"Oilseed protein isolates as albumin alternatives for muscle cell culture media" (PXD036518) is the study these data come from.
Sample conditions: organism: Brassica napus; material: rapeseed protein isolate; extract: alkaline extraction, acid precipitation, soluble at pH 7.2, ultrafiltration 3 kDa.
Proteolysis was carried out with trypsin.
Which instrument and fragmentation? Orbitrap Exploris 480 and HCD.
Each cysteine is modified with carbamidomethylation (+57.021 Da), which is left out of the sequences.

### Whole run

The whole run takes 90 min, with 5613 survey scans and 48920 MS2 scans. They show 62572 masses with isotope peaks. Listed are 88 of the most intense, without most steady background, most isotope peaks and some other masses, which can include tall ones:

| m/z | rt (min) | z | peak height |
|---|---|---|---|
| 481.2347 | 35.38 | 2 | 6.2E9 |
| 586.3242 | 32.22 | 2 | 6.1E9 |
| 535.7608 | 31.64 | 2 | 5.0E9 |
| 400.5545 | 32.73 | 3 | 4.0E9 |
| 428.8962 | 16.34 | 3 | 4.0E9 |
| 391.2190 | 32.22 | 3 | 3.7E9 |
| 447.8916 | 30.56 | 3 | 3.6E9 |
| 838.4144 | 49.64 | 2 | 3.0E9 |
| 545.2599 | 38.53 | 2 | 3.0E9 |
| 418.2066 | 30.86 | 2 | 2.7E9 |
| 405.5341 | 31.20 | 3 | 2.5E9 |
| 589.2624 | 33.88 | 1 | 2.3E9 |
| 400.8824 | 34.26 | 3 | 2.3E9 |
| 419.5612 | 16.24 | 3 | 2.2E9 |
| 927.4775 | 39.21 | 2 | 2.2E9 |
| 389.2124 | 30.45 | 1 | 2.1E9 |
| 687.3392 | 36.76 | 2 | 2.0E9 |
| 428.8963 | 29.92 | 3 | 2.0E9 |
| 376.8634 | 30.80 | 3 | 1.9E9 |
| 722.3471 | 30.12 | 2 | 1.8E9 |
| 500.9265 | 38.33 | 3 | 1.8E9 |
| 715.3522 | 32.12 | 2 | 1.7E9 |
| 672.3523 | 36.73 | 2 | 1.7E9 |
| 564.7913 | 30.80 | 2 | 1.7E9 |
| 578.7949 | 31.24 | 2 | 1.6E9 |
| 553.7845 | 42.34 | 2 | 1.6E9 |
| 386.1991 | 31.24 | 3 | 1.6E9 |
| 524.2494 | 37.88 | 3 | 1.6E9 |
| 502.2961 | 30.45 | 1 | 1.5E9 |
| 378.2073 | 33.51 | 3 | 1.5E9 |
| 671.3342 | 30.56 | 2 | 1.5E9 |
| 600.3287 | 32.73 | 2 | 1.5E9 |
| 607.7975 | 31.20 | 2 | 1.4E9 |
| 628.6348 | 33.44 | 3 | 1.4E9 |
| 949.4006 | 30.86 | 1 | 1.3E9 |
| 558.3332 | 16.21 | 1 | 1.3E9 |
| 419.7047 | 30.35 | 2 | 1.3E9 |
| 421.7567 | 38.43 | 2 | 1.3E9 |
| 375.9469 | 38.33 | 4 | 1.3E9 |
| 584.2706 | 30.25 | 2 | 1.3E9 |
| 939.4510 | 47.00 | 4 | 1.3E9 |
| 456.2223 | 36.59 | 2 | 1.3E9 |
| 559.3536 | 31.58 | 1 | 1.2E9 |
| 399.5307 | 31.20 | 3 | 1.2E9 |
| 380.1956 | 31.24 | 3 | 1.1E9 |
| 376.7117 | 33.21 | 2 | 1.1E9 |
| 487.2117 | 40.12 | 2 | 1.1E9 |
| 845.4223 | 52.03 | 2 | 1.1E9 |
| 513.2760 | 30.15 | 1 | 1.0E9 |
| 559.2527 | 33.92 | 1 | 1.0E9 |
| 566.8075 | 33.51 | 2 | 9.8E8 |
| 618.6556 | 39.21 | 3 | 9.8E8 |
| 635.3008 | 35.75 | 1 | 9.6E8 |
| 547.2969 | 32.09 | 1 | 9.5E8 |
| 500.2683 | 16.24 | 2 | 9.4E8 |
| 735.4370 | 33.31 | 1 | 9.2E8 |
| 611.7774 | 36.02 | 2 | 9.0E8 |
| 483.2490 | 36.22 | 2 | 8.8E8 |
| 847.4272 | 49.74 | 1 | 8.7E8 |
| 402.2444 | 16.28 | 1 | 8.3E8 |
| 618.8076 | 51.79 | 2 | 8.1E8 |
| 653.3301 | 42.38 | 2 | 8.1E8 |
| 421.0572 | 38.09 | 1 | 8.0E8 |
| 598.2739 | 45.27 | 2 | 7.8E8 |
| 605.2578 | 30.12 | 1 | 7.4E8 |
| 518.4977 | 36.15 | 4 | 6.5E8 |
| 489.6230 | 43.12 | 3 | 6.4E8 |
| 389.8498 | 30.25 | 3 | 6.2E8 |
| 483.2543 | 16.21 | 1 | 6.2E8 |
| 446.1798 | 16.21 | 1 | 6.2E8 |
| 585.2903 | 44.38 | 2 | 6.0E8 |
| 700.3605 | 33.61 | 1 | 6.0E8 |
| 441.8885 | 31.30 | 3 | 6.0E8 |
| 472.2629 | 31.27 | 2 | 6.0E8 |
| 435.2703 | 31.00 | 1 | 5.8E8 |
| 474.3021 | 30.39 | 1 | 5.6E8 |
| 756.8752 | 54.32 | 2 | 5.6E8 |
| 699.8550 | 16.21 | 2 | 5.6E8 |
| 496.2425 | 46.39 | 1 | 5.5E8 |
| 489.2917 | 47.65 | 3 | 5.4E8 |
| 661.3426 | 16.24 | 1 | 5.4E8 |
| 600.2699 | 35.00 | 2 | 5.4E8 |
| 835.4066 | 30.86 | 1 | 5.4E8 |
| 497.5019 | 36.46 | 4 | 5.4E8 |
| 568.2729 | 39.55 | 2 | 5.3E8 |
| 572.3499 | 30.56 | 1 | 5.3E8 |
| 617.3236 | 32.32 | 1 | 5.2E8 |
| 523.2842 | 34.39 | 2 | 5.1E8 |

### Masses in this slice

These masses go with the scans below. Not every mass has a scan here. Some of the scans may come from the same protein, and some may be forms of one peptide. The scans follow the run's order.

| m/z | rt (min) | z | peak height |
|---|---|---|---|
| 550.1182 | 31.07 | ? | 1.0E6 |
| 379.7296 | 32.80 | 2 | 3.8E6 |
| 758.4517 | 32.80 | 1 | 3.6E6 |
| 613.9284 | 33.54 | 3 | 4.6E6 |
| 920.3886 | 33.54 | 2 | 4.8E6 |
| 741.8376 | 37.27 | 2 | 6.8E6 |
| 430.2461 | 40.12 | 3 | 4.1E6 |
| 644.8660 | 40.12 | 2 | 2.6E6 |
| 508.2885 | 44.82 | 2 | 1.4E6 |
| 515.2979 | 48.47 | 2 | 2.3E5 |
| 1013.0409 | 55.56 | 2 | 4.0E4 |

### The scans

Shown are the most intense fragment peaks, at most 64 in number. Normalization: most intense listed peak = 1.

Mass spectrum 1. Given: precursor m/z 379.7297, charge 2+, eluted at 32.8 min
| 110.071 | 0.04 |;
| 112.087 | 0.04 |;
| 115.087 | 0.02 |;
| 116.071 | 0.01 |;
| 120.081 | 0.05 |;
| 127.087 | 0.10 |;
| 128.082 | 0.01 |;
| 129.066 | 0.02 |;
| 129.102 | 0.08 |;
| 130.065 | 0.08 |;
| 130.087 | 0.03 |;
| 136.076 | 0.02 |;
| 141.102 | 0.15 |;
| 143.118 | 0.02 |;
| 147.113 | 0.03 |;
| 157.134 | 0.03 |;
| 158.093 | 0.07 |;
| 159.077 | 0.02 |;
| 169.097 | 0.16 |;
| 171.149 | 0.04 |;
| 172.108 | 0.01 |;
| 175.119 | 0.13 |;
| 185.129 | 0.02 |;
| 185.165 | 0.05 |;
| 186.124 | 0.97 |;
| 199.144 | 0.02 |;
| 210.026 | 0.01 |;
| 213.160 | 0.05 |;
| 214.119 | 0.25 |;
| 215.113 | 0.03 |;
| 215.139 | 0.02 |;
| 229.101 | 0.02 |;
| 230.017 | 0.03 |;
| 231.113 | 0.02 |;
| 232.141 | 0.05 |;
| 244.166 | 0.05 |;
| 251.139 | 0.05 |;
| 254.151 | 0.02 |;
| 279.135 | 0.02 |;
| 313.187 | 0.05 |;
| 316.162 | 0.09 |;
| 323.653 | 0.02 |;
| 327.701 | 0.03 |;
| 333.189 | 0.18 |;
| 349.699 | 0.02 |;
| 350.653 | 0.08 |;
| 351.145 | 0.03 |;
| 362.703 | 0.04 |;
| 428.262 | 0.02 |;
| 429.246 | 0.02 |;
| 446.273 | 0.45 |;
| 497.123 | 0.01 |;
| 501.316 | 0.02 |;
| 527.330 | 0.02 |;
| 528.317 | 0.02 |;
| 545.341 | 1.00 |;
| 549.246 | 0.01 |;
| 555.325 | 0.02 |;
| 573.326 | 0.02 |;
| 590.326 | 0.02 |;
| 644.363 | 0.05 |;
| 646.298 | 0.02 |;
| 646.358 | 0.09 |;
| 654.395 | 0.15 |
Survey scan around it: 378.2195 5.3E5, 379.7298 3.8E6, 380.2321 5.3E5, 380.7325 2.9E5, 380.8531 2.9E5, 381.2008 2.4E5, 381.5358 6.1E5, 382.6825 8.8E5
Peptide matches:
1) NVVLTGR (confidence 0.99)
Protein: Nucleoside diphosphate kinase (BnaC03g70690D, A0A078F7Y5)
Fragment matches:
| 110.071 | 0.04 | [none];
| 112.087 | 0.04 | [Imm-R-NH3];
| 115.087 | 0.02 | [none];
| 116.071 | 0.01 | [none];
| 120.081 | 0.05 | [none];
| 127.087 | 0.10 | [none];
| 128.082 | 0.01 | [none];
| 129.066 | 0.02 | [none];
| 129.102 | 0.08 | [none];
| 130.065 | 0.08 | [none];
| 130.087 | 0.03 | [none];
| 136.076 | 0.02 | [none];
| 141.102 | 0.15 | [none];
| 143.118 | 0.02 | [none];
| 147.113 | 0.03 | [none];
| 157.134 | 0.03 | [none];
| 158.093 | 0.07 | [y1-NH3];
| 159.077 | 0.02 | [int. TG];
| 169.097 | 0.16 | [none];
| 171.149 | 0.04 | [int. VV-CO];
| 172.108 | 0.01 | [none];
| 175.119 | 0.13 | [y1];
| 185.129 | 0.02 | [none];
| 185.165 | 0.05 | [int. VL-CO];
| 186.124 | 0.97 | [a2];
| 199.144 | 0.02 | [int. VV];
| 210.026 | 0.01 | [none];
| 213.160 | 0.05 | [int. VL];
| 214.119 | 0.25 | [b2];
| 215.113 | 0.03 | [y2-NH3];
| 215.139 | 0.02 | [int. LT];
| 229.101 | 0.02 | [none];
| 230.017 | 0.03 | [none];
| 231.113 | 0.02 | [none];
| 232.141 | 0.05 | [y2];
| 244.166 | 0.05 | [none];
| 251.139 | 0.05 | [none];
| 254.151 | 0.02 | [none];
| 279.135 | 0.02 | [none];
| 313.187 | 0.05 | [b3];
| 316.162 | 0.09 | [y3-NH3];
| 323.653 | 0.02 | [none];
| 327.701 | 0.03 | [none];
| 333.189 | 0.18 | [y3];
| 349.699 | 0.02 | [none];
| 350.653 | 0.08 | [none];
| 351.145 | 0.03 | [none];
| 362.703 | 0.04 | [none];
| 428.262 | 0.02 | [y4-H2O];
| 429.246 | 0.02 | [y4-NH3];
| 446.273 | 0.45 | [y4];
| 497.123 | 0.01 | [none];
| 501.316 | 0.02 | [none];
| 527.330 | 0.02 | [y5-H2O];
| 528.317 | 0.02 | [y5-NH3];
| 545.341 | 1.00 | [y5];
| 549.246 | 0.01 | [none];
| 555.325 | 0.02 | [none];
| 573.326 | 0.02 | [none];
| 590.326 | 0.02 | [none];
| 644.363 | 0.05 | [none];
| 646.298 | 0.02 | [none];
| 646.358 | 0.09 | [none];
| 654.395 | 0.15 | [none]

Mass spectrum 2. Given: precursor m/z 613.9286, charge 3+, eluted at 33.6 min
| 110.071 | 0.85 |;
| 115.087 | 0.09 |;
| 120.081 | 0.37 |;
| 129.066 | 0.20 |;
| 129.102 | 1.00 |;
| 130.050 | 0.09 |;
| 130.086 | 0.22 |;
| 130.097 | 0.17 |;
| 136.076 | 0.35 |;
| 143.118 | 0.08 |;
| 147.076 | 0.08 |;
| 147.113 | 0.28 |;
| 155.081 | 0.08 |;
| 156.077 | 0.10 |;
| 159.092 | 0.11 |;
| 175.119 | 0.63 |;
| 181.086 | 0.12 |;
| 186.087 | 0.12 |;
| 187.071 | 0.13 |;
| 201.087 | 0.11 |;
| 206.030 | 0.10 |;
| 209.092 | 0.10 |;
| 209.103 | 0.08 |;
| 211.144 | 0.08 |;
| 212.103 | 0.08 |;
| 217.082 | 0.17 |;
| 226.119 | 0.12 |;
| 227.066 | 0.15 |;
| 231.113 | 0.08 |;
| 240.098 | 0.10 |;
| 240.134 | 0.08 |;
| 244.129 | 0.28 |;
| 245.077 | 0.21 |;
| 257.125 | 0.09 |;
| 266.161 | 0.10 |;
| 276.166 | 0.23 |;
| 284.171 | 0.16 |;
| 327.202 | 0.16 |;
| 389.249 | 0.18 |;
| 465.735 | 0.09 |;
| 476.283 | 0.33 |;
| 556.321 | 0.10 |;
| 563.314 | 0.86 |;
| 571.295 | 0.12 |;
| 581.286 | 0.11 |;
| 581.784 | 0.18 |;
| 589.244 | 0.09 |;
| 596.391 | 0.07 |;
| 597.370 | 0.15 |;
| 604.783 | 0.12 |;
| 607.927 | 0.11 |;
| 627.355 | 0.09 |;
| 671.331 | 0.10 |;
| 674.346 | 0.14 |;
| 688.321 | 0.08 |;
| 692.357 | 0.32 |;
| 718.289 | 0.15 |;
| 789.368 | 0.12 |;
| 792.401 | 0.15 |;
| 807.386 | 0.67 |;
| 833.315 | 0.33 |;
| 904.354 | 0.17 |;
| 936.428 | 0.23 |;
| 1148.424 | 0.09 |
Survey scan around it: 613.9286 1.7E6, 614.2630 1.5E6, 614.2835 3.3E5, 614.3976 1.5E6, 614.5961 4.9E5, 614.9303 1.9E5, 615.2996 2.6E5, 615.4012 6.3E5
Peptide matches:
1) DKTDEEDAEDESSIRT (confidence 0.98)
Protein: BnaCnng27950D protein (BnaCnng27950D, O65725)
Fragment matches:
| 110.071 | 0.85 | [none];
| 115.087 | 0.09 | [none];
| 120.081 | 0.37 | [none];
| 129.066 | 0.20 | [none];
| 129.102 | 1.00 | [none];
| 130.050 | 0.09 | [none];
| 130.086 | 0.22 | [none];
| 130.097 | 0.17 | [none];
| 136.076 | 0.35 | [none];
| 143.118 | 0.08 | [none];
| 147.076 | 0.08 | [none];
| 147.113 | 0.28 | [none];
| 155.081 | 0.08 | [none];
| 156.077 | 0.10 | [none];
| 159.092 | 0.11 | [none];
| 175.119 | 0.63 | [none];
| 181.086 | 0.12 | [none];
| 186.087 | 0.12 | [none];
| 187.071 | 0.13 | [none];
| 201.087 | 0.11 | [none];
| 206.030 | 0.10 | [none];
| 209.092 | 0.10 | [none];
| 209.103 | 0.08 | [none];
| 211.144 | 0.08 | [none];
| 212.103 | 0.08 | [none];
| 217.082 | 0.17 | [none];
| 226.119 | 0.12 | [b2-H2O];
| 227.066 | 0.15 | [none];
| 231.113 | 0.08 | [none];
| 240.098 | 0.10 | [none];
| 240.134 | 0.08 | [none];
| 244.129 | 0.28 | [b2];
| 245.077 | 0.21 | [none];
| 257.125 | 0.09 | [none];
| 266.161 | 0.10 | [none];
| 276.166 | 0.23 | [y2];
| 284.171 | 0.16 | [none];
| 327.202 | 0.16 | [none];
| 389.249 | 0.18 | [y3];
| 465.735 | 0.09 | [none];
| 476.283 | 0.33 | [y4];
| 556.321 | 0.10 | [none];
| 563.314 | 0.86 | [y5];
| 571.295 | 0.12 | [none];
| 581.286 | 0.11 | [none];
| 581.784 | 0.18 | [none];
| 589.244 | 0.09 | [b5];
| 596.391 | 0.07 | [none];
| 597.370 | 0.15 | [none];
| 604.783 | 0.12 | [none];
| 607.927 | 0.11 | [precursor-H2O^3];
| 627.355 | 0.09 | [none];
| 671.331 | 0.10 | [none];
| 674.346 | 0.14 | [y6-H2O];
| 688.321 | 0.08 | [none];
| 692.357 | 0.32 | [y6];
| 718.289 | 0.15 | [b6];
| 789.368 | 0.12 | [y7-H2O];
| 792.401 | 0.15 | [none];
| 807.386 | 0.67 | [y7];
| 833.315 | 0.33 | [b7];
| 904.354 | 0.17 | [b8];
| 936.428 | 0.23 | [y8];
| 1148.424 | 0.09 | [b10]

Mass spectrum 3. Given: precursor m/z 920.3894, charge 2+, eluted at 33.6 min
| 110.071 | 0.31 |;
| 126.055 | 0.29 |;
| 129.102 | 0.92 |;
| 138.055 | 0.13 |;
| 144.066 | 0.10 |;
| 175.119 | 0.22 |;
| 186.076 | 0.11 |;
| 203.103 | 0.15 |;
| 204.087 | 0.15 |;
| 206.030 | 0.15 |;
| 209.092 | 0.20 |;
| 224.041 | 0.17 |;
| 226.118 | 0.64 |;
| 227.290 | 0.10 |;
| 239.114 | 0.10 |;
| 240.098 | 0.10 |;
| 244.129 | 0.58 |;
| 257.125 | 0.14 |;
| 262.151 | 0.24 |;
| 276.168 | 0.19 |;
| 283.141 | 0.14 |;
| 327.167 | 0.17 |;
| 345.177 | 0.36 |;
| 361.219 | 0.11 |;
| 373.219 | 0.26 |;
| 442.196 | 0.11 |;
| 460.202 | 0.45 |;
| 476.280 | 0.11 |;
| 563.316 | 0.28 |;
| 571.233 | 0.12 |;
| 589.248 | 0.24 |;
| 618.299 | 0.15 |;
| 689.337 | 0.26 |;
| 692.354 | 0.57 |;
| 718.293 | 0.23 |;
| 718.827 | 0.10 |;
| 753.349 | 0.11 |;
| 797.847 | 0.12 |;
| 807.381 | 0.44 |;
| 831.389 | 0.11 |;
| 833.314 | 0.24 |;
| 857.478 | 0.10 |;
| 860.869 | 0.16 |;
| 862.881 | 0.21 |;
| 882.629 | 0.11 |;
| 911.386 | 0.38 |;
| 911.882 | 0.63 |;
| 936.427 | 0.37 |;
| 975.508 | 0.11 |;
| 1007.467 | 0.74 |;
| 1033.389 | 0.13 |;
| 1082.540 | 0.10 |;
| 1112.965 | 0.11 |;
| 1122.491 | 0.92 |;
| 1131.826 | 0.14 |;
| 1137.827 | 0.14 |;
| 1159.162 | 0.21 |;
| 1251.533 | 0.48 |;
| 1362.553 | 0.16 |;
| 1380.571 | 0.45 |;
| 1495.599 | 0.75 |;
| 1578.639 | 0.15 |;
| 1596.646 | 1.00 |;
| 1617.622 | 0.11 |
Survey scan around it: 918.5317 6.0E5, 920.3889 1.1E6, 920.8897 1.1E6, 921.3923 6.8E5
The same neutral mass as scan 2, in a different charge state and at about the same time. Recurring here: that scan's b6, b7, y2, y4, y5, y6, y7 and y8.
Peptide matches:
1) DKTDEEDAEDESSIRT (confidence 0.99)
Protein: BnaCnng27950D protein (BnaCnng27950D, O65725)
Fragment matches:
| 110.071 | 0.31 | [none];
| 126.055 | 0.29 | [none];
| 129.102 | 0.92 | [none];
| 138.055 | 0.13 | [none];
| 144.066 | 0.10 | [none];
| 175.119 | 0.22 | [none];
| 186.076 | 0.11 | [none];
| 203.103 | 0.15 | [none];
| 204.087 | 0.15 | [none];
| 206.030 | 0.15 | [none];
| 209.092 | 0.20 | [none];
| 224.041 | 0.17 | [none];
| 226.118 | 0.64 | [b2-H2O];
| 227.290 | 0.10 | [none];
| 239.114 | 0.10 | [none];
| 240.098 | 0.10 | [none];
| 244.129 | 0.58 | [b2];
| 257.125 | 0.14 | [none];
| 262.151 | 0.24 | [none];
| 276.168 | 0.19 | [y2];
| 283.141 | 0.14 | [none];
| 327.167 | 0.17 | [b3-H2O];
| 345.177 | 0.36 | [b3];
| 361.219 | 0.11 | [none];
| 373.219 | 0.26 | [none];
| 442.196 | 0.11 | [b4-H2O];
| 460.202 | 0.45 | [b4];
| 476.280 | 0.11 | [y4];
| 563.316 | 0.28 | [y5];
| 571.233 | 0.12 | [b5-H2O];
| 589.248 | 0.24 | [b5];
| 618.299 | 0.15 | [none];
| 689.337 | 0.26 | [none];
| 692.354 | 0.57 | [y6];
| 718.293 | 0.23 | [b6];
| 718.827 | 0.10 | [none];
| 753.349 | 0.11 | [none];
| 797.847 | 0.12 | [none];
| 807.381 | 0.44 | [y7];
| 831.389 | 0.11 | [none];
| 833.314 | 0.24 | [b7];
| 857.478 | 0.10 | [none];
| 860.869 | 0.16 | [b15^2];
| 862.881 | 0.21 | [y15^2];
| 882.629 | 0.11 | [none];
| 911.386 | 0.38 | [precursor-H2O^2];
| 911.882 | 0.63 | [precursor-NH3^2];
| 936.427 | 0.37 | [y8];
| 975.508 | 0.11 | [none];
| 1007.467 | 0.74 | [y9];
| 1033.389 | 0.13 | [b9];
| 1082.540 | 0.10 | [none];
| 1112.965 | 0.11 | [none];
| 1122.491 | 0.92 | [y10];
| 1131.826 | 0.14 | [none];
| 1137.827 | 0.14 | [none];
| 1159.162 | 0.21 | [none];
| 1251.533 | 0.48 | [y11];
| 1362.553 | 0.16 | [y12-H2O];
| 1380.571 | 0.45 | [y12];
| 1495.599 | 0.75 | [y13];
| 1578.639 | 0.15 | [y14-H2O];
| 1596.646 | 1.00 | [y14];
| 1617.622 | 0.11 | [none]

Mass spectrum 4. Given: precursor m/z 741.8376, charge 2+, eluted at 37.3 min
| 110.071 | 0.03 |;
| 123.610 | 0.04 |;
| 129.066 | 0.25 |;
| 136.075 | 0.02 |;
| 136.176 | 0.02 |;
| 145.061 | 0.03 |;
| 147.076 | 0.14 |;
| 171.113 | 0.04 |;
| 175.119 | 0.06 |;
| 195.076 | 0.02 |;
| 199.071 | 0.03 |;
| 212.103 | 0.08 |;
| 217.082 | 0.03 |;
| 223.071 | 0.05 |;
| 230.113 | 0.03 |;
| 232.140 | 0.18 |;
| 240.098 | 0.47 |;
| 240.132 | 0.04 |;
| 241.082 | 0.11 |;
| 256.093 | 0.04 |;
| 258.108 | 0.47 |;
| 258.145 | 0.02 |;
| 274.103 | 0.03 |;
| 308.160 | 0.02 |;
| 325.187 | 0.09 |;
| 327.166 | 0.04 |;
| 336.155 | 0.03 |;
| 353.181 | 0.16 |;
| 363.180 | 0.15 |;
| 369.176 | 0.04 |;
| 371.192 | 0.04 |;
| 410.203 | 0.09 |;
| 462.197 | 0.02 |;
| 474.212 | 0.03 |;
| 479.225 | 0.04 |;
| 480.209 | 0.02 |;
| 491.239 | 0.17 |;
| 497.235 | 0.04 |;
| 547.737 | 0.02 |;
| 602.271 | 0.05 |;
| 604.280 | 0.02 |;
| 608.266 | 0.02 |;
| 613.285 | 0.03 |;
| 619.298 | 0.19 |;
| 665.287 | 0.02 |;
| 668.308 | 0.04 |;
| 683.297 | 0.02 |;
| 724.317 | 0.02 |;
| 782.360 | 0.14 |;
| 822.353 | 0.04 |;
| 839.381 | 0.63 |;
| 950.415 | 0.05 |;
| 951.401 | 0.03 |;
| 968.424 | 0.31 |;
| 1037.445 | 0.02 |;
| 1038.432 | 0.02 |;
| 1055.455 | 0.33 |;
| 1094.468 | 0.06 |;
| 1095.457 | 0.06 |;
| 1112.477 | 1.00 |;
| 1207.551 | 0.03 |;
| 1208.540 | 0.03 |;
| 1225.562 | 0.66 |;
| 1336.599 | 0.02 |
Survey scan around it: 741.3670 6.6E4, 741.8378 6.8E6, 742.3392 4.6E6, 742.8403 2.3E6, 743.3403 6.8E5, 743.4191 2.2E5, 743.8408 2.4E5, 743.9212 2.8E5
Peptide matches:
1) EQLGSEGYQQMGR (confidence 0.99)
Protein: BnaCnng27950D protein (BnaCnng27950D, O65725)
Fragment matches:
| 110.071 | 0.03 | [none];
| 123.610 | 0.04 | [none];
| 129.066 | 0.25 | [none];
| 136.075 | 0.02 | [Imm-Y];
| 136.176 | 0.02 | [none];
| 145.061 | 0.03 | [int. GS];
| 147.076 | 0.14 | [none];
| 171.113 | 0.04 | [int. LG];
| 175.119 | 0.06 | [y1];
| 195.076 | 0.02 | [none];
| 199.071 | 0.03 | [int. SE-H2O];
| 212.103 | 0.08 | [none];
| 217.082 | 0.03 | [int. SE];
| 223.071 | 0.05 | [none];
| 230.113 | 0.03 | [a2];
| 232.140 | 0.18 | [y2];
| 240.098 | 0.47 | [b2-H2O];
| 240.132 | 0.04 | [int. LGS-H2O];
| 241.082 | 0.11 | [b2-NH3];
| 256.093 | 0.04 | [int. GSE-H2O];
| 258.108 | 0.47 | [b2];
| 258.145 | 0.02 | [int. LGS];
| 274.103 | 0.03 | [int. GSE];
| 308.160 | 0.02 | [none];
| 325.187 | 0.09 | [none];
| 327.166 | 0.04 | [none];
| 336.155 | 0.03 | [none];
| 353.181 | 0.16 | [b3-H2O];
| 363.180 | 0.15 | [y3];
| 369.176 | 0.04 | [none];
| 371.192 | 0.04 | [b3];
| 410.203 | 0.09 | [b4-H2O];
| 462.197 | 0.02 | [none];
| 474.212 | 0.03 | [y4-NH3];
| 479.225 | 0.04 | [none];
| 480.209 | 0.02 | [none];
| 491.239 | 0.17 | [y4];
| 497.235 | 0.04 | [b5-H2O];
| 547.737 | 0.02 | [y10-H2O^2];
| 602.271 | 0.05 | [y5-NH3];
| 604.280 | 0.02 | [y11-H2O^2];
| 608.266 | 0.02 | [none];
| 613.285 | 0.03 | [y11^2];
| 619.298 | 0.19 | [y5];
| 665.287 | 0.02 | [none];
| 668.308 | 0.04 | [y12-H2O^2];
| 683.297 | 0.02 | [b7-H2O];
| 724.317 | 0.02 | [none];
| 782.360 | 0.14 | [y6];
| 822.353 | 0.04 | [y7-NH3];
| 839.381 | 0.63 | [y7];
| 950.415 | 0.05 | [y8-H2O];
| 951.401 | 0.03 | [y8-NH3];
| 968.424 | 0.31 | [y8];
| 1037.445 | 0.02 | [y9-H2O];
| 1038.432 | 0.02 | [y9-NH3];
| 1055.455 | 0.33 | [y9];
| 1094.468 | 0.06 | [y10-H2O];
| 1095.457 | 0.06 | [y10-NH3];
| 1112.477 | 1.00 | [y10];
| 1207.551 | 0.03 | [y11-H2O];
| 1208.540 | 0.03 | [y11-NH3];
| 1225.562 | 0.66 | [y11];
| 1336.599 | 0.02 | [y12-NH3]

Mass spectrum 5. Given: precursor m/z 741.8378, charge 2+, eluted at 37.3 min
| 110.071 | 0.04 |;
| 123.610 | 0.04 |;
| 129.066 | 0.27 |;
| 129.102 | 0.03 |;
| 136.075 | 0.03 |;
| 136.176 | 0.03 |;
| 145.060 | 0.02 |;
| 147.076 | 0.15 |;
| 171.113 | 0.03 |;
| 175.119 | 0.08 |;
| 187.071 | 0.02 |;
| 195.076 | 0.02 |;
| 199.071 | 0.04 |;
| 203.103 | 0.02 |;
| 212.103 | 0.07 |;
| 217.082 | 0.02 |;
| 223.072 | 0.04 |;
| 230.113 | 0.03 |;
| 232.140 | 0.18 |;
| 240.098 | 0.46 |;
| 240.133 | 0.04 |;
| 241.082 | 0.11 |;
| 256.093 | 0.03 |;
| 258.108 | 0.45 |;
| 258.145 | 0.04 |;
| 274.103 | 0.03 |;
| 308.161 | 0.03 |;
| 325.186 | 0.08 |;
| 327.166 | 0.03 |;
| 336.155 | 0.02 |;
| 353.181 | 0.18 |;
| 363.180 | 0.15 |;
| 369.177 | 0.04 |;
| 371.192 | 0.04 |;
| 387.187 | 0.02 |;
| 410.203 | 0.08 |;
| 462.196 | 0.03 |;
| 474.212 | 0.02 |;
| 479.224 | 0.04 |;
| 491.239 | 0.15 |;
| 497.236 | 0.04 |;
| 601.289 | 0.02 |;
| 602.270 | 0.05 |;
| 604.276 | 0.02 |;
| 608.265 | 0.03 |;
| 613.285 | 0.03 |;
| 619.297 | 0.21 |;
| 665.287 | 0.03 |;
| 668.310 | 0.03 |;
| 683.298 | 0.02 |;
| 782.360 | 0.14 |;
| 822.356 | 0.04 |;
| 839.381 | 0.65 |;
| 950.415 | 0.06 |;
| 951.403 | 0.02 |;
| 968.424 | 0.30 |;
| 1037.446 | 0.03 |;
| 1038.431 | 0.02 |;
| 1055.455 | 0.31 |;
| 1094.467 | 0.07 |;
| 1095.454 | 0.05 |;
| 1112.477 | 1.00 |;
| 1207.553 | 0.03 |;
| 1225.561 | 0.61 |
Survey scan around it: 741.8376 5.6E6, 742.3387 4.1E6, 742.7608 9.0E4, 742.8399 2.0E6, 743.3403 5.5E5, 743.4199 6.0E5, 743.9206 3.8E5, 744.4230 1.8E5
The same precursor as scan 4 and at about the same time. The peaks in common include that scan's y5, y6, y7, y8, y9, y10, y11 and y11^2.
Peptide matches:
1) EQLGSEGYQQMGR (confidence 0.99)
Protein: BnaCnng27950D protein (BnaCnng27950D, O65725)
Fragment matches:
| 110.071 | 0.04 | [none];
| 123.610 | 0.04 | [none];
| 129.066 | 0.27 | [none];
| 129.102 | 0.03 | [none];
| 136.075 | 0.03 | [Imm-Y];
| 136.176 | 0.03 | [none];
| 145.060 | 0.02 | [int. GS];
| 147.076 | 0.15 | [none];
| 171.113 | 0.03 | [int. LG];
| 175.119 | 0.08 | [y1];
| 187.071 | 0.02 | [int. EG];
| 195.076 | 0.02 | [none];
| 199.071 | 0.04 | [int. SE-H2O];
| 203.103 | 0.02 | [none];
| 212.103 | 0.07 | [none];
| 217.082 | 0.02 | [int. SE];
| 223.072 | 0.04 | [none];
| 230.113 | 0.03 | [a2];
| 232.140 | 0.18 | [y2];
| 240.098 | 0.46 | [b2-H2O];
| 240.133 | 0.04 | [int. LGS-H2O];
| 241.082 | 0.11 | [b2-NH3];
| 256.093 | 0.03 | [int. GSE-H2O];
| 258.108 | 0.45 | [b2];
| 258.145 | 0.04 | [int. LGS];
| 274.103 | 0.03 | [int. GSE];
| 308.161 | 0.03 | [none];
| 325.186 | 0.08 | [none];
| 327.166 | 0.03 | [none];
| 336.155 | 0.02 | [none];
| 353.181 | 0.18 | [b3-H2O];
| 363.180 | 0.15 | [y3];
| 369.177 | 0.04 | [none];
| 371.192 | 0.04 | [b3];
| 387.187 | 0.02 | [int. LGSE];
| 410.203 | 0.08 | [b4-H2O];
| 462.196 | 0.03 | [none];
| 474.212 | 0.02 | [y4-NH3];
| 479.224 | 0.04 | [none];
| 491.239 | 0.15 | [y4];
| 497.236 | 0.04 | [b5-H2O];
| 601.289 | 0.02 | [none];
| 602.270 | 0.05 | [y5-NH3];
| 604.276 | 0.02 | [y11-H2O^2];
| 608.265 | 0.03 | [none];
| 613.285 | 0.03 | [y11^2];
| 619.297 | 0.21 | [y5];
| 665.287 | 0.03 | [none];
| 668.310 | 0.03 | [y12-H2O^2];
| 683.298 | 0.02 | [b7-H2O];
| 782.360 | 0.14 | [y6];
| 822.356 | 0.04 | [y7-NH3];
| 839.381 | 0.65 | [y7];
| 950.415 | 0.06 | [y8-H2O];
| 951.403 | 0.02 | [y8-NH3];
| 968.424 | 0.30 | [y8];
| 1037.446 | 0.03 | [y9-H2O];
| 1038.431 | 0.02 | [y9-NH3];
| 1055.455 | 0.31 | [y9];
| 1094.467 | 0.07 | [y10-H2O];
| 1095.454 | 0.05 | [y10-NH3];
| 1112.477 | 1.00 | [y10];
| 1207.553 | 0.03 | [y11-H2O];
| 1225.561 | 0.61 | [y11]

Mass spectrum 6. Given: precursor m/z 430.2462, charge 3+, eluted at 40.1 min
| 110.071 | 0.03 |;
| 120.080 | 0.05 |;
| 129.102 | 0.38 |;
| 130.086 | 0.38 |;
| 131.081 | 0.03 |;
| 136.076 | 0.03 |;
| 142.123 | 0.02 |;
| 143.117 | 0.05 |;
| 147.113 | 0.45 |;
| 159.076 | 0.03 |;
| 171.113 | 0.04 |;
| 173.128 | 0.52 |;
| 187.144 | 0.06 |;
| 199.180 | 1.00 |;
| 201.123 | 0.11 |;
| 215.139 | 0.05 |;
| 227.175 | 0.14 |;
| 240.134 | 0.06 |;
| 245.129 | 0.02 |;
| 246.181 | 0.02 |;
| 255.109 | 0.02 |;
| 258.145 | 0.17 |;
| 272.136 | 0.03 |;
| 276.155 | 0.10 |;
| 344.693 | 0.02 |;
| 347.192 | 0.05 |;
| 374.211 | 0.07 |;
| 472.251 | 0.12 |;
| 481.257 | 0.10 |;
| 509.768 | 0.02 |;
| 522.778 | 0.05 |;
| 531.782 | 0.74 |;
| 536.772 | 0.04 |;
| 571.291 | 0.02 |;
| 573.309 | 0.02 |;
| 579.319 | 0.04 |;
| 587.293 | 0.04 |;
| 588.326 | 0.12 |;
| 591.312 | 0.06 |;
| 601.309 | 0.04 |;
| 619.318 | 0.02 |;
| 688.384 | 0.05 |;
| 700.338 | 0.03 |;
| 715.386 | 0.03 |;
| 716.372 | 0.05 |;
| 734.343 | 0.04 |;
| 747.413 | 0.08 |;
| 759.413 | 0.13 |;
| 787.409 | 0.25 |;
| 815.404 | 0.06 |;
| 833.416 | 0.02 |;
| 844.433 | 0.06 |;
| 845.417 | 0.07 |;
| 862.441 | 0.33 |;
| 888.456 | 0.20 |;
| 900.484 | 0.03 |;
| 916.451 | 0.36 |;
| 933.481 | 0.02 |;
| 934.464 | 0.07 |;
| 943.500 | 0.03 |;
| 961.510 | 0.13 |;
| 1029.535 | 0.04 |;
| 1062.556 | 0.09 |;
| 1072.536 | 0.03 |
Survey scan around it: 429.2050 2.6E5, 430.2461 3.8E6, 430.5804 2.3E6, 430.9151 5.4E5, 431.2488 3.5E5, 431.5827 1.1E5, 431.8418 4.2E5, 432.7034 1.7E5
Peptide matches:
1) LITVDRPFAEK (confidence 0.99)
Protein: Nucleoside diphosphate kinase (BnaC03g70690D, A0A078F7Y5)
Fragment matches:
| 110.071 | 0.03 | [none];
| 120.080 | 0.05 | [Imm-F];
| 129.102 | 0.38 | [y1-H2O];
| 130.086 | 0.38 | [y1-NH3];
| 131.081 | 0.03 | [none];
| 136.076 | 0.03 | [none];
| 142.123 | 0.02 | [none];
| 143.117 | 0.05 | [none];
| 147.113 | 0.45 | [y1];
| 159.076 | 0.03 | [none];
| 171.113 | 0.04 | [none];
| 173.128 | 0.52 | [int. TV-CO];
| 187.144 | 0.06 | [int. IT-CO];
| 199.180 | 1.00 | [a2];
| 201.123 | 0.11 | [int. TV];
| 215.139 | 0.05 | [int. IT];
| 227.175 | 0.14 | [b2];
| 240.134 | 0.06 | [none];
| 245.129 | 0.02 | [int. PF];
| 246.181 | 0.02 | [none];
| 255.109 | 0.02 | [none];
| 258.145 | 0.17 | [y2-H2O];
| 272.136 | 0.03 | [int. DR];
| 276.155 | 0.10 | [y2];
| 344.693 | 0.02 | [none];
| 347.192 | 0.05 | [y3];
| 374.211 | 0.07 | [y6^2];
| 472.251 | 0.12 | [y8-H2O^2];
| 481.257 | 0.10 | [y8^2];
| 509.768 | 0.02 | [none];
| 522.778 | 0.05 | [y9-H2O^2];
| 531.782 | 0.74 | [y9^2];
| 536.772 | 0.04 | [none];
| 571.291 | 0.02 | [none];
| 573.309 | 0.02 | [none];
| 579.319 | 0.04 | [y10-H2O^2];
| 587.293 | 0.04 | [none];
| 588.326 | 0.12 | [y10^2];
| 591.312 | 0.06 | [y5];
| 601.309 | 0.04 | [none];
| 619.318 | 0.02 | [none];
| 688.384 | 0.05 | [none];
| 700.338 | 0.03 | [none];
| 715.386 | 0.03 | [none];
| 716.372 | 0.05 | [none];
| 734.343 | 0.04 | [none];
| 747.413 | 0.08 | [y6];
| 759.413 | 0.13 | [none];
| 787.409 | 0.25 | [none];
| 815.404 | 0.06 | [none];
| 833.416 | 0.02 | [none];
| 844.433 | 0.06 | [y7-H2O];
| 845.417 | 0.07 | [y7-NH3];
| 862.441 | 0.33 | [y7];
| 888.456 | 0.20 | [none];
| 900.484 | 0.03 | [none];
| 916.451 | 0.36 | [none];
| 933.481 | 0.02 | [none];
| 934.464 | 0.07 | [none];
| 943.500 | 0.03 | [y8-H2O];
| 961.510 | 0.13 | [y8];
| 1029.535 | 0.04 | [none];
| 1062.556 | 0.09 | [y9];
| 1072.536 | 0.03 | [none]

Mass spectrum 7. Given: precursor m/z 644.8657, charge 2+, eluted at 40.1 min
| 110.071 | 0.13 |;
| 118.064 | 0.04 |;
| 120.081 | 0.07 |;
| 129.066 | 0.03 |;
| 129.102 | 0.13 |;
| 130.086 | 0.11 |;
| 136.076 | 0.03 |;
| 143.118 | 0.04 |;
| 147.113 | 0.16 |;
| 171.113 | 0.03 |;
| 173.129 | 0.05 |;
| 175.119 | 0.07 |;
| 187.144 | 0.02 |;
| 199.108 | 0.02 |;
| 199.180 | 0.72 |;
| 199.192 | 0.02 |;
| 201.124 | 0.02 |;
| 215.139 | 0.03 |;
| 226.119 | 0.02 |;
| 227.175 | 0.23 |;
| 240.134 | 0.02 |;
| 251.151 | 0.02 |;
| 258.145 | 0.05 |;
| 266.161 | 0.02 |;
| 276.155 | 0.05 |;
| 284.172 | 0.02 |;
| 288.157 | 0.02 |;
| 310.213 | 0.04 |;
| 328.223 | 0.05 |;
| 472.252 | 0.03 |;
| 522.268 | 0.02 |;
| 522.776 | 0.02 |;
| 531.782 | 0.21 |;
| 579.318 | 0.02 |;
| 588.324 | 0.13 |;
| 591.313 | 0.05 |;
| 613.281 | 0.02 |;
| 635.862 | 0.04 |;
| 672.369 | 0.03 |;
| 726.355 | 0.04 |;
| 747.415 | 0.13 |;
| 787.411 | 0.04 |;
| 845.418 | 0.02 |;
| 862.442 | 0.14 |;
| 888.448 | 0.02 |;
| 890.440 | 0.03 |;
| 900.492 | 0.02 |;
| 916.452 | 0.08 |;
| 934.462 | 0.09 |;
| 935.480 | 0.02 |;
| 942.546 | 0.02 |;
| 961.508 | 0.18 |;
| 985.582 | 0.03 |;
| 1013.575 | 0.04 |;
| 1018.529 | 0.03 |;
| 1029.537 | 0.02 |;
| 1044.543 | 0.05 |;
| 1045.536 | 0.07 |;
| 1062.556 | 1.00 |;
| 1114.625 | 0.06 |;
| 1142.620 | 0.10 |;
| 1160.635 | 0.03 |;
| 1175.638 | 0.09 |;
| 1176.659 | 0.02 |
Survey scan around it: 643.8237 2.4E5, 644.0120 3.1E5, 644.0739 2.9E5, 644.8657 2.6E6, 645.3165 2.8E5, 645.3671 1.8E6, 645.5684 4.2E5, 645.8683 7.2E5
Same neutral mass as scan 6, at another charge and at about the same time. Shared peaks include that scan's y2, y5, y6, y7, y8, y9, y9^2 and y10^2.
Peptide matches:
1) LITVDRPFAEK (confidence 0.99)
Protein: Nucleoside diphosphate kinase (BnaC03g70690D, A0A078F7Y5)
Fragment matches:
| 110.071 | 0.13 | [none];
| 118.064 | 0.04 | [none];
| 120.081 | 0.07 | [Imm-F];
| 129.066 | 0.03 | [none];
| 129.102 | 0.13 | [y1-H2O];
| 130.086 | 0.11 | [y1-NH3];
| 136.076 | 0.03 | [none];
| 143.118 | 0.04 | [none];
| 147.113 | 0.16 | [y1];
| 171.113 | 0.03 | [none];
| 173.129 | 0.05 | [int. TV-CO];
| 175.119 | 0.07 | [none];
| 187.144 | 0.02 | [int. IT-CO];
| 199.108 | 0.02 | [none];
| 199.180 | 0.72 | [a2];
| 199.192 | 0.02 | [none];
| 201.124 | 0.02 | [int. TV];
| 215.139 | 0.03 | [int. IT];
| 226.119 | 0.02 | [none];
| 227.175 | 0.23 | [b2];
| 240.134 | 0.02 | [none];
| 251.151 | 0.02 | [none];
| 258.145 | 0.05 | [y2-H2O];
| 266.161 | 0.02 | [none];
| 276.155 | 0.05 | [y2];
| 284.172 | 0.02 | [none];
| 288.157 | 0.02 | [none];
| 310.213 | 0.04 | [b3-H2O];
| 328.223 | 0.05 | [b3];
| 472.252 | 0.03 | [y8-H2O^2];
| 522.268 | 0.02 | [none];
| 522.776 | 0.02 | [y9-H2O^2];
| 531.782 | 0.21 | [y9^2];
| 579.318 | 0.02 | [y10-H2O^2];
| 588.324 | 0.13 | [y10^2];
| 591.313 | 0.05 | [y5];
| 613.281 | 0.02 | [none];
| 635.862 | 0.04 | [precursor-H2O^2];
| 672.369 | 0.03 | [none];
| 726.355 | 0.04 | [none];
| 747.415 | 0.13 | [y6];
| 787.411 | 0.04 | [none];
| 845.418 | 0.02 | [y7-NH3];
| 862.442 | 0.14 | [y7];
| 888.448 | 0.02 | [none];
| 890.440 | 0.03 | [none];
| 900.492 | 0.02 | [none];
| 916.452 | 0.08 | [none];
| 934.462 | 0.09 | [none];
| 935.480 | 0.02 | [none];
| 942.546 | 0.02 | [b8];
| 961.508 | 0.18 | [y8];
| 985.582 | 0.03 | [a9];
| 1013.575 | 0.04 | [b9];
| 1018.529 | 0.03 | [none];
| 1029.537 | 0.02 | [none];
| 1044.543 | 0.05 | [y9-H2O];
| 1045.536 | 0.07 | [y9-NH3];
| 1062.556 | 1.00 | [y9];
| 1114.625 | 0.06 | [a10];
| 1142.620 | 0.10 | [b10];
| 1160.635 | 0.03 | [none];
| 1175.638 | 0.09 | [y10];
| 1176.659 | 0.02 | [none]

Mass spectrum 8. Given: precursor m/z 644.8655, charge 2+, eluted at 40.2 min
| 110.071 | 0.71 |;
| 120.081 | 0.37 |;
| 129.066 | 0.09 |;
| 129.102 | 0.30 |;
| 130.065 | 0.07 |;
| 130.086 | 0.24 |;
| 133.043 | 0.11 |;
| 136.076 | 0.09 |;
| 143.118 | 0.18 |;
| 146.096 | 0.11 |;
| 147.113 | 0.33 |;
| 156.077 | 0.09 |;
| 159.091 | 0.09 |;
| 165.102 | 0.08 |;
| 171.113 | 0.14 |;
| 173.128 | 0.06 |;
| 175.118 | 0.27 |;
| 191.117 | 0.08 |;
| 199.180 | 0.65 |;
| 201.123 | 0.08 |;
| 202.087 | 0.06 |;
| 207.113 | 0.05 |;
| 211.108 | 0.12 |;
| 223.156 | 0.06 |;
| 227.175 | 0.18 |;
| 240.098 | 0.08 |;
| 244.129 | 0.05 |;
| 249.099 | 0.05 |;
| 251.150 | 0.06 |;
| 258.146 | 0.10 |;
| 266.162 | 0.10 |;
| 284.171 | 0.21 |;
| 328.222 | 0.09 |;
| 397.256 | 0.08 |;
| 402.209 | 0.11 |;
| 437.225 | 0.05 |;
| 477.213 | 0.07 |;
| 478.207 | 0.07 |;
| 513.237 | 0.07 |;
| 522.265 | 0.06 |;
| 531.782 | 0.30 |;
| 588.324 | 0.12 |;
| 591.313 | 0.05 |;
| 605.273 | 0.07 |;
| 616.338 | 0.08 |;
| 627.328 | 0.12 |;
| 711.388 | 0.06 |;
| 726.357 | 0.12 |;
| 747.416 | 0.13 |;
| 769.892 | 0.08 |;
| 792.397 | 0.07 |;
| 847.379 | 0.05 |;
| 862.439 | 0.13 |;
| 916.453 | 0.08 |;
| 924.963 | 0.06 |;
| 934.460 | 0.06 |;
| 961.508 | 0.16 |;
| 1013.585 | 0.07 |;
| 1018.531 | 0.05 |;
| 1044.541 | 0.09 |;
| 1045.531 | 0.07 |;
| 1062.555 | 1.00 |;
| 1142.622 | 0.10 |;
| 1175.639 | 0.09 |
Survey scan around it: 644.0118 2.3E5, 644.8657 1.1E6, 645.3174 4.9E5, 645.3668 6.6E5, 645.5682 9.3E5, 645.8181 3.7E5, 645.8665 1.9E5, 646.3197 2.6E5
Same neutral mass as scan 6, at another charge and at about the same time. Recurring here: scan 6's y1, y5, y6, y7, y8, y9, y9^2 and y10^2.
Peptide matches:
1) LITVDRPFAEK (confidence 0.99)
Protein: Nucleoside diphosphate kinase (BnaC03g70690D, A0A078F7Y5)
Fragment matches:
| 110.071 | 0.71 | [none];
| 120.081 | 0.37 | [Imm-F];
| 129.066 | 0.09 | [none];
| 129.102 | 0.30 | [y1-H2O];
| 130.065 | 0.07 | [none];
| 130.086 | 0.24 | [y1-NH3];
| 133.043 | 0.11 | [none];
| 136.076 | 0.09 | [none];
| 143.118 | 0.18 | [none];
| 146.096 | 0.11 | [none];
| 147.113 | 0.33 | [y1];
| 156.077 | 0.09 | [none];
| 159.091 | 0.09 | [none];
| 165.102 | 0.08 | [none];
| 171.113 | 0.14 | [none];
| 173.128 | 0.06 | [int. TV-CO];
| 175.118 | 0.27 | [none];
| 191.117 | 0.08 | [none];
| 199.180 | 0.65 | [a2];
| 201.123 | 0.08 | [int. TV];
| 202.087 | 0.06 | [none];
| 207.113 | 0.05 | [none];
| 211.108 | 0.12 | [none];
| 223.156 | 0.06 | [none];
| 227.175 | 0.18 | [b2];
| 240.098 | 0.08 | [none];
| 244.129 | 0.05 | [none];
| 249.099 | 0.05 | [none];
| 251.150 | 0.06 | [none];
| 258.146 | 0.10 | [y2-H2O];
| 266.162 | 0.10 | [none];
| 284.171 | 0.21 | [none];
| 328.222 | 0.09 | [b3];
| 397.256 | 0.08 | [none];
| 402.209 | 0.11 | [none];
| 437.225 | 0.05 | [none];
| 477.213 | 0.07 | [none];
| 478.207 | 0.07 | [none];
| 513.237 | 0.07 | [none];
| 522.265 | 0.06 | [none];
| 531.782 | 0.30 | [y9^2];
| 588.324 | 0.12 | [y10^2];
| 591.313 | 0.05 | [y5];
| 605.273 | 0.07 | [none];
| 616.338 | 0.08 | [none];
| 627.328 | 0.12 | [none];
| 711.388 | 0.06 | [none];
| 726.357 | 0.12 | [none];
| 747.416 | 0.13 | [y6];
| 769.892 | 0.08 | [none];
| 792.397 | 0.07 | [none];
| 847.379 | 0.05 | [none];
| 862.439 | 0.13 | [y7];
| 916.453 | 0.08 | [none];
| 924.963 | 0.06 | [none];
| 934.460 | 0.06 | [none];
| 961.508 | 0.16 | [y8];
| 1013.585 | 0.07 | [b9];
| 1018.531 | 0.05 | [none];
| 1044.541 | 0.09 | [y9-H2O];
| 1045.531 | 0.07 | [y9-NH3];
| 1062.555 | 1.00 | [y9];
| 1142.622 | 0.10 | [b10];
| 1175.639 | 0.09 | [y10]

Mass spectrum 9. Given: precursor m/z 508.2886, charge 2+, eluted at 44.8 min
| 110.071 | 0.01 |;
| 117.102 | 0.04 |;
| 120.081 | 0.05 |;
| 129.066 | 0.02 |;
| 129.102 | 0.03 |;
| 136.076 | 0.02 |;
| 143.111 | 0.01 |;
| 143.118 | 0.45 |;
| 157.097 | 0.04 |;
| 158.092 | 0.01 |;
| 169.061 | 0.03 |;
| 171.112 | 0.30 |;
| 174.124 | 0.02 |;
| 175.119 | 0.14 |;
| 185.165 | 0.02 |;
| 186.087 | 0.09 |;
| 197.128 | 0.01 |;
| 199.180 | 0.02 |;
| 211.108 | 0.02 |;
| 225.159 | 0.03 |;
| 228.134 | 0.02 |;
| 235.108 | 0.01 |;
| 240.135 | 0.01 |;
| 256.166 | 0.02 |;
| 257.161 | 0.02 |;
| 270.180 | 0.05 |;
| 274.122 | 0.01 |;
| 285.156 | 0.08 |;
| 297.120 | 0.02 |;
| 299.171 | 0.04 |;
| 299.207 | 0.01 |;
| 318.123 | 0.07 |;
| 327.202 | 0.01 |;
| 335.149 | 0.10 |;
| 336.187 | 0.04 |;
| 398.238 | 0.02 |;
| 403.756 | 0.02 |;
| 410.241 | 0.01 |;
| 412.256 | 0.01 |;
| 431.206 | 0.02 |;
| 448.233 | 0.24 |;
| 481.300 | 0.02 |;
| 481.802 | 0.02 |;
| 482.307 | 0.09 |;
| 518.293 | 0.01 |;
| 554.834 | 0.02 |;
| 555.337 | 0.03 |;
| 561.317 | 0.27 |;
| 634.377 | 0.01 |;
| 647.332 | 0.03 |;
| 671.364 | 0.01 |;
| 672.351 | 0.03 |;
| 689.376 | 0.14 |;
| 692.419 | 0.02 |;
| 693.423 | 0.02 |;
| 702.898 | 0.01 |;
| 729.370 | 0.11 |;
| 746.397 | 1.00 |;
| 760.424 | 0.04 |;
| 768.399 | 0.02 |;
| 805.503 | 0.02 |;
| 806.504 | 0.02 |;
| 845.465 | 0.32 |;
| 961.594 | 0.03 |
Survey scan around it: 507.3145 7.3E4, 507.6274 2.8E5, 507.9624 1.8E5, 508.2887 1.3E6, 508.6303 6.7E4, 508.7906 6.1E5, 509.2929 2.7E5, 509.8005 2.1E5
Peptide matches:
1) GLVGQIICR (confidence 0.99)
Protein: a variant or close relative of Nucleoside diphosphate kinase (BnaC03g70690D, A0A078F7Y5)
Fragment matches:
| 110.071 | 0.01 | [none];
| 117.102 | 0.04 | [none];
| 120.081 | 0.05 | [none];
| 129.066 | 0.02 | [none];
| 129.102 | 0.03 | [int. VG-CO];
| 136.076 | 0.02 | [none];
| 143.111 | 0.01 | [none];
| 143.118 | 0.45 | [a2];
| 157.097 | 0.04 | [int. VG];
| 158.092 | 0.01 | [y1-NH3];
| 169.061 | 0.03 | [none];
| 171.112 | 0.30 | [b2];
| 174.124 | 0.02 | [none];
| 175.119 | 0.14 | [y1];
| 185.165 | 0.02 | [none];
| 186.087 | 0.09 | [int. GQ];
| 197.128 | 0.01 | [none];
| 199.180 | 0.02 | [none];
| 211.108 | 0.02 | [none];
| 225.159 | 0.03 | [none];
| 228.134 | 0.02 | [none];
| 235.108 | 0.01 | [none];
| 240.135 | 0.01 | [none];
| 256.166 | 0.02 | [none];
| 257.161 | 0.02 | [none];
| 270.180 | 0.05 | [b3];
| 274.122 | 0.01 | [int. IC];
| 285.156 | 0.08 | [int. VGQ];
| 297.120 | 0.02 | [none];
| 299.171 | 0.04 | [int. GQI];
| 299.207 | 0.01 | [a4];
| 318.123 | 0.07 | [y2-NH3];
| 327.202 | 0.01 | [b4];
| 335.149 | 0.10 | [y2];
| 336.187 | 0.04 | [none];
| 398.238 | 0.02 | [int. LVGQ];
| 403.756 | 0.02 | [none];
| 410.241 | 0.01 | [none];
| 412.256 | 0.01 | [int. GQII];
| 431.206 | 0.02 | [y3-NH3];
| 448.233 | 0.24 | [y3];
| 481.300 | 0.02 | [none];
| 481.802 | 0.02 | [none];
| 482.307 | 0.09 | [none];
| 518.293 | 0.01 | [none];
| 554.834 | 0.02 | [none];
| 555.337 | 0.03 | [none];
| 561.317 | 0.27 | [y4];
| 634.377 | 0.01 | [none];
| 647.332 | 0.03 | [none];
| 671.364 | 0.01 | [none];
| 672.351 | 0.03 | [y5-NH3];
| 689.376 | 0.14 | [y5];
| 692.419 | 0.02 | [none];
| 693.423 | 0.02 | [none];
| 702.898 | 0.01 | [none];
| 729.370 | 0.11 | [y6-NH3];
| 746.397 | 1.00 | [y6];
| 760.424 | 0.04 | [none];
| 768.399 | 0.02 | [none];
| 805.503 | 0.02 | [none];
| 806.504 | 0.02 | [none];
| 845.465 | 0.32 | [y7];
| 961.594 | 0.03 | [none]

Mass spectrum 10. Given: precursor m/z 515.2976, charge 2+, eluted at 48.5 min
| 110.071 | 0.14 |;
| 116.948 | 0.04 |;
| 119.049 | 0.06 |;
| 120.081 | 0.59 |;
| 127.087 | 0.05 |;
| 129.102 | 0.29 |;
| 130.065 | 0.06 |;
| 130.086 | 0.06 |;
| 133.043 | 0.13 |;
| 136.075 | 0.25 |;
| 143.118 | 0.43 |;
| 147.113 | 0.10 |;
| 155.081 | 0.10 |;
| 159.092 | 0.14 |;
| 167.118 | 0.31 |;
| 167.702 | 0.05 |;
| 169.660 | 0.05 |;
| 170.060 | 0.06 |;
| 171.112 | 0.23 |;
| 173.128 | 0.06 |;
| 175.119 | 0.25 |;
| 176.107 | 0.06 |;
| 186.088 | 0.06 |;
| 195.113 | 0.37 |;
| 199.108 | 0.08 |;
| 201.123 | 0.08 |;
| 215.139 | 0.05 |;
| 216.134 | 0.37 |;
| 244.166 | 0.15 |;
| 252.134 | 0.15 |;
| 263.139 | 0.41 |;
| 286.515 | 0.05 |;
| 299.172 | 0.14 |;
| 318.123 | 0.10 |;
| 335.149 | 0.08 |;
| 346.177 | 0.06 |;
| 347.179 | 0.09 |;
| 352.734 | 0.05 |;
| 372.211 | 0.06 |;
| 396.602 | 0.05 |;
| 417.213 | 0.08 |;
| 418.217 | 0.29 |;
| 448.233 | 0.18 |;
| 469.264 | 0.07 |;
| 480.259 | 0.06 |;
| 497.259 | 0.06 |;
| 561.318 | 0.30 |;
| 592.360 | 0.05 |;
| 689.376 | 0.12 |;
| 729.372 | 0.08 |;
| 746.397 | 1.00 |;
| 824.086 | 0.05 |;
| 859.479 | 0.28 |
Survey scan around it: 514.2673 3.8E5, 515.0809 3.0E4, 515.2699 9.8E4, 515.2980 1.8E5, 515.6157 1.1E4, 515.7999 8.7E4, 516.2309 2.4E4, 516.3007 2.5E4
Peptide matches:
1) GLIGQIICR (confidence 0.99)
Protein: Nucleoside diphosphate kinase (BnaC03g70690D, A0A078F7Y5)
Fragment matches:
| 110.071 | 0.14 | [none];
| 116.948 | 0.04 | [none];
| 119.049 | 0.06 | [none];
| 120.081 | 0.59 | [none];
| 127.087 | 0.05 | [none];
| 129.102 | 0.29 | [none];
| 130.065 | 0.06 | [none];
| 130.086 | 0.06 | [none];
| 133.043 | 0.13 | [Imm-C(cam)];
| 136.075 | 0.25 | [none];
| 143.118 | 0.43 | [a2];
| 147.113 | 0.10 | [none];
| 155.081 | 0.10 | [none];
| 159.092 | 0.14 | [none];
| 167.118 | 0.31 | [none];
| 167.702 | 0.05 | [none];
| 169.660 | 0.05 | [none];
| 170.060 | 0.06 | [none];
| 171.112 | 0.23 | [b2];
| 173.128 | 0.06 | [none];
| 175.119 | 0.25 | [y1];
| 176.107 | 0.06 | [none];
| 186.088 | 0.06 | [none];
| 195.113 | 0.37 | [none];
| 199.108 | 0.08 | [none];
| 201.123 | 0.08 | [none];
| 215.139 | 0.05 | [none];
| 216.134 | 0.37 | [none];
| 244.166 | 0.15 | [none];
| 252.134 | 0.15 | [none];
| 263.139 | 0.41 | [none];
| 286.515 | 0.05 | [none];
| 299.172 | 0.14 | [int. IGQ];
| 318.123 | 0.10 | [y2-NH3];
| 335.149 | 0.08 | [y2];
| 346.177 | 0.06 | [none];
| 347.179 | 0.09 | [none];
| 352.734 | 0.05 | [none];
| 372.211 | 0.06 | [none];
| 396.602 | 0.05 | [none];
| 417.213 | 0.08 | [none];
| 418.217 | 0.29 | [none];
| 448.233 | 0.18 | [y3];
| 469.264 | 0.07 | [none];
| 480.259 | 0.06 | [none];
| 497.259 | 0.06 | [none];
| 561.318 | 0.30 | [y4];
| 592.360 | 0.05 | [none];
| 689.376 | 0.12 | [y5];
| 729.372 | 0.08 | [y6-NH3];
| 746.397 | 1.00 | [y6];
| 824.086 | 0.05 | [none];
| 859.479 | 0.28 | [y7]

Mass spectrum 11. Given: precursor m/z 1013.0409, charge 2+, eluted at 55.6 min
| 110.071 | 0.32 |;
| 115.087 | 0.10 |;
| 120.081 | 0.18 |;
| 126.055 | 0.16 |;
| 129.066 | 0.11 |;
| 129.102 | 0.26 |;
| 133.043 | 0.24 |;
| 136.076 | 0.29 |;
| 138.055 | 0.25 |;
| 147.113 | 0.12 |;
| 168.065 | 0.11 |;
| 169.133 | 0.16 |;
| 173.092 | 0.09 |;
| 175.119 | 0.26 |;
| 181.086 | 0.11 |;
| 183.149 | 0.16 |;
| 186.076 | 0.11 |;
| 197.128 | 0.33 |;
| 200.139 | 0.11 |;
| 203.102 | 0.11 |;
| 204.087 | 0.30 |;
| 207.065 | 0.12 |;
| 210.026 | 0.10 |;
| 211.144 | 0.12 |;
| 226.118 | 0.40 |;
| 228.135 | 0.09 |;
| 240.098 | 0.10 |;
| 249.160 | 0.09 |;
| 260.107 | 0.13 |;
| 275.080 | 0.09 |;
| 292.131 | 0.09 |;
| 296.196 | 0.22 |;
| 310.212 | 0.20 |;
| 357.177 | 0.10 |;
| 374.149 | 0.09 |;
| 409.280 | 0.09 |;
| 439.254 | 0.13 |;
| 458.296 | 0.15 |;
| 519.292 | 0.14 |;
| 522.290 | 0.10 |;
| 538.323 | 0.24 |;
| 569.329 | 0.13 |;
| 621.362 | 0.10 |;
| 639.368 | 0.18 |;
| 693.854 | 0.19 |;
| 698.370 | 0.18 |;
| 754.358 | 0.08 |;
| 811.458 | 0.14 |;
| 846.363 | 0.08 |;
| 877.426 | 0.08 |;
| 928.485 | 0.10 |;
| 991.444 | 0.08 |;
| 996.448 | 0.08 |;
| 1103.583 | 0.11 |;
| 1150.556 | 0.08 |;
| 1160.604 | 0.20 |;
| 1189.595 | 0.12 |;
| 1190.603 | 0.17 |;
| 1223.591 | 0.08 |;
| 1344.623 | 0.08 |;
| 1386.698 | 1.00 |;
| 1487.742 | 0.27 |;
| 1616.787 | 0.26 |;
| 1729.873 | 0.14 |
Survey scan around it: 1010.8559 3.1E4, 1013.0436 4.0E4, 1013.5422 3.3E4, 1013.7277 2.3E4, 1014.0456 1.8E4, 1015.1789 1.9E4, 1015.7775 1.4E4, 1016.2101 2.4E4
Peptide matches: no confident match

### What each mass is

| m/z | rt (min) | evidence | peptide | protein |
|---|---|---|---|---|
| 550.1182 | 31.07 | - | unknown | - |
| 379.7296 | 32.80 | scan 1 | NVVLTGR | Nucleoside diphosphate kinase (A0A078F7Y5) |
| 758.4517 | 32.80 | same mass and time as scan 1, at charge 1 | NVVLTGR | Nucleoside diphosphate kinase (A0A078F7Y5) |
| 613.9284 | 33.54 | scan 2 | DKTDEEDAEDESSIRT | BnaCnng27950D protein (O65725) |
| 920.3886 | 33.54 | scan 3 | DKTDEEDAEDESSIRT | BnaCnng27950D protein (O65725) |
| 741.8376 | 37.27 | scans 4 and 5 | EQLGSEGYQQMGR | BnaCnng27950D protein (O65725) |
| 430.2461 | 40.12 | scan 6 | LITVDRPFAEK | Nucleoside diphosphate kinase (A0A078F7Y5) |
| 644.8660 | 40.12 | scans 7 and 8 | LITVDRPFAEK | Nucleoside diphosphate kinase (A0A078F7Y5) |
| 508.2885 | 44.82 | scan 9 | GLVGQIICR | a variant or close relative of Nucleoside diphosphate kinase (A0A078F7Y5) |
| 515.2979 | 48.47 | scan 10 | GLIGQIICR | Nucleoside diphosphate kinase (A0A078F7Y5) |
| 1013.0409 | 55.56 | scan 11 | unknown | - |

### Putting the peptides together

- Scans 1, 6, 7, 8, 9 and 10: 4 peptides of Nucleoside diphosphate kinase (BnaC03g70690D, A0A078F7Y5) or of its close relatives.
- Scans 2, 3, 4 and 5: 2 peptides of BnaCnng27950D protein (BnaCnng27950D, O65725). These scans cover residues 49-61 and 69-84 of its 84 residues.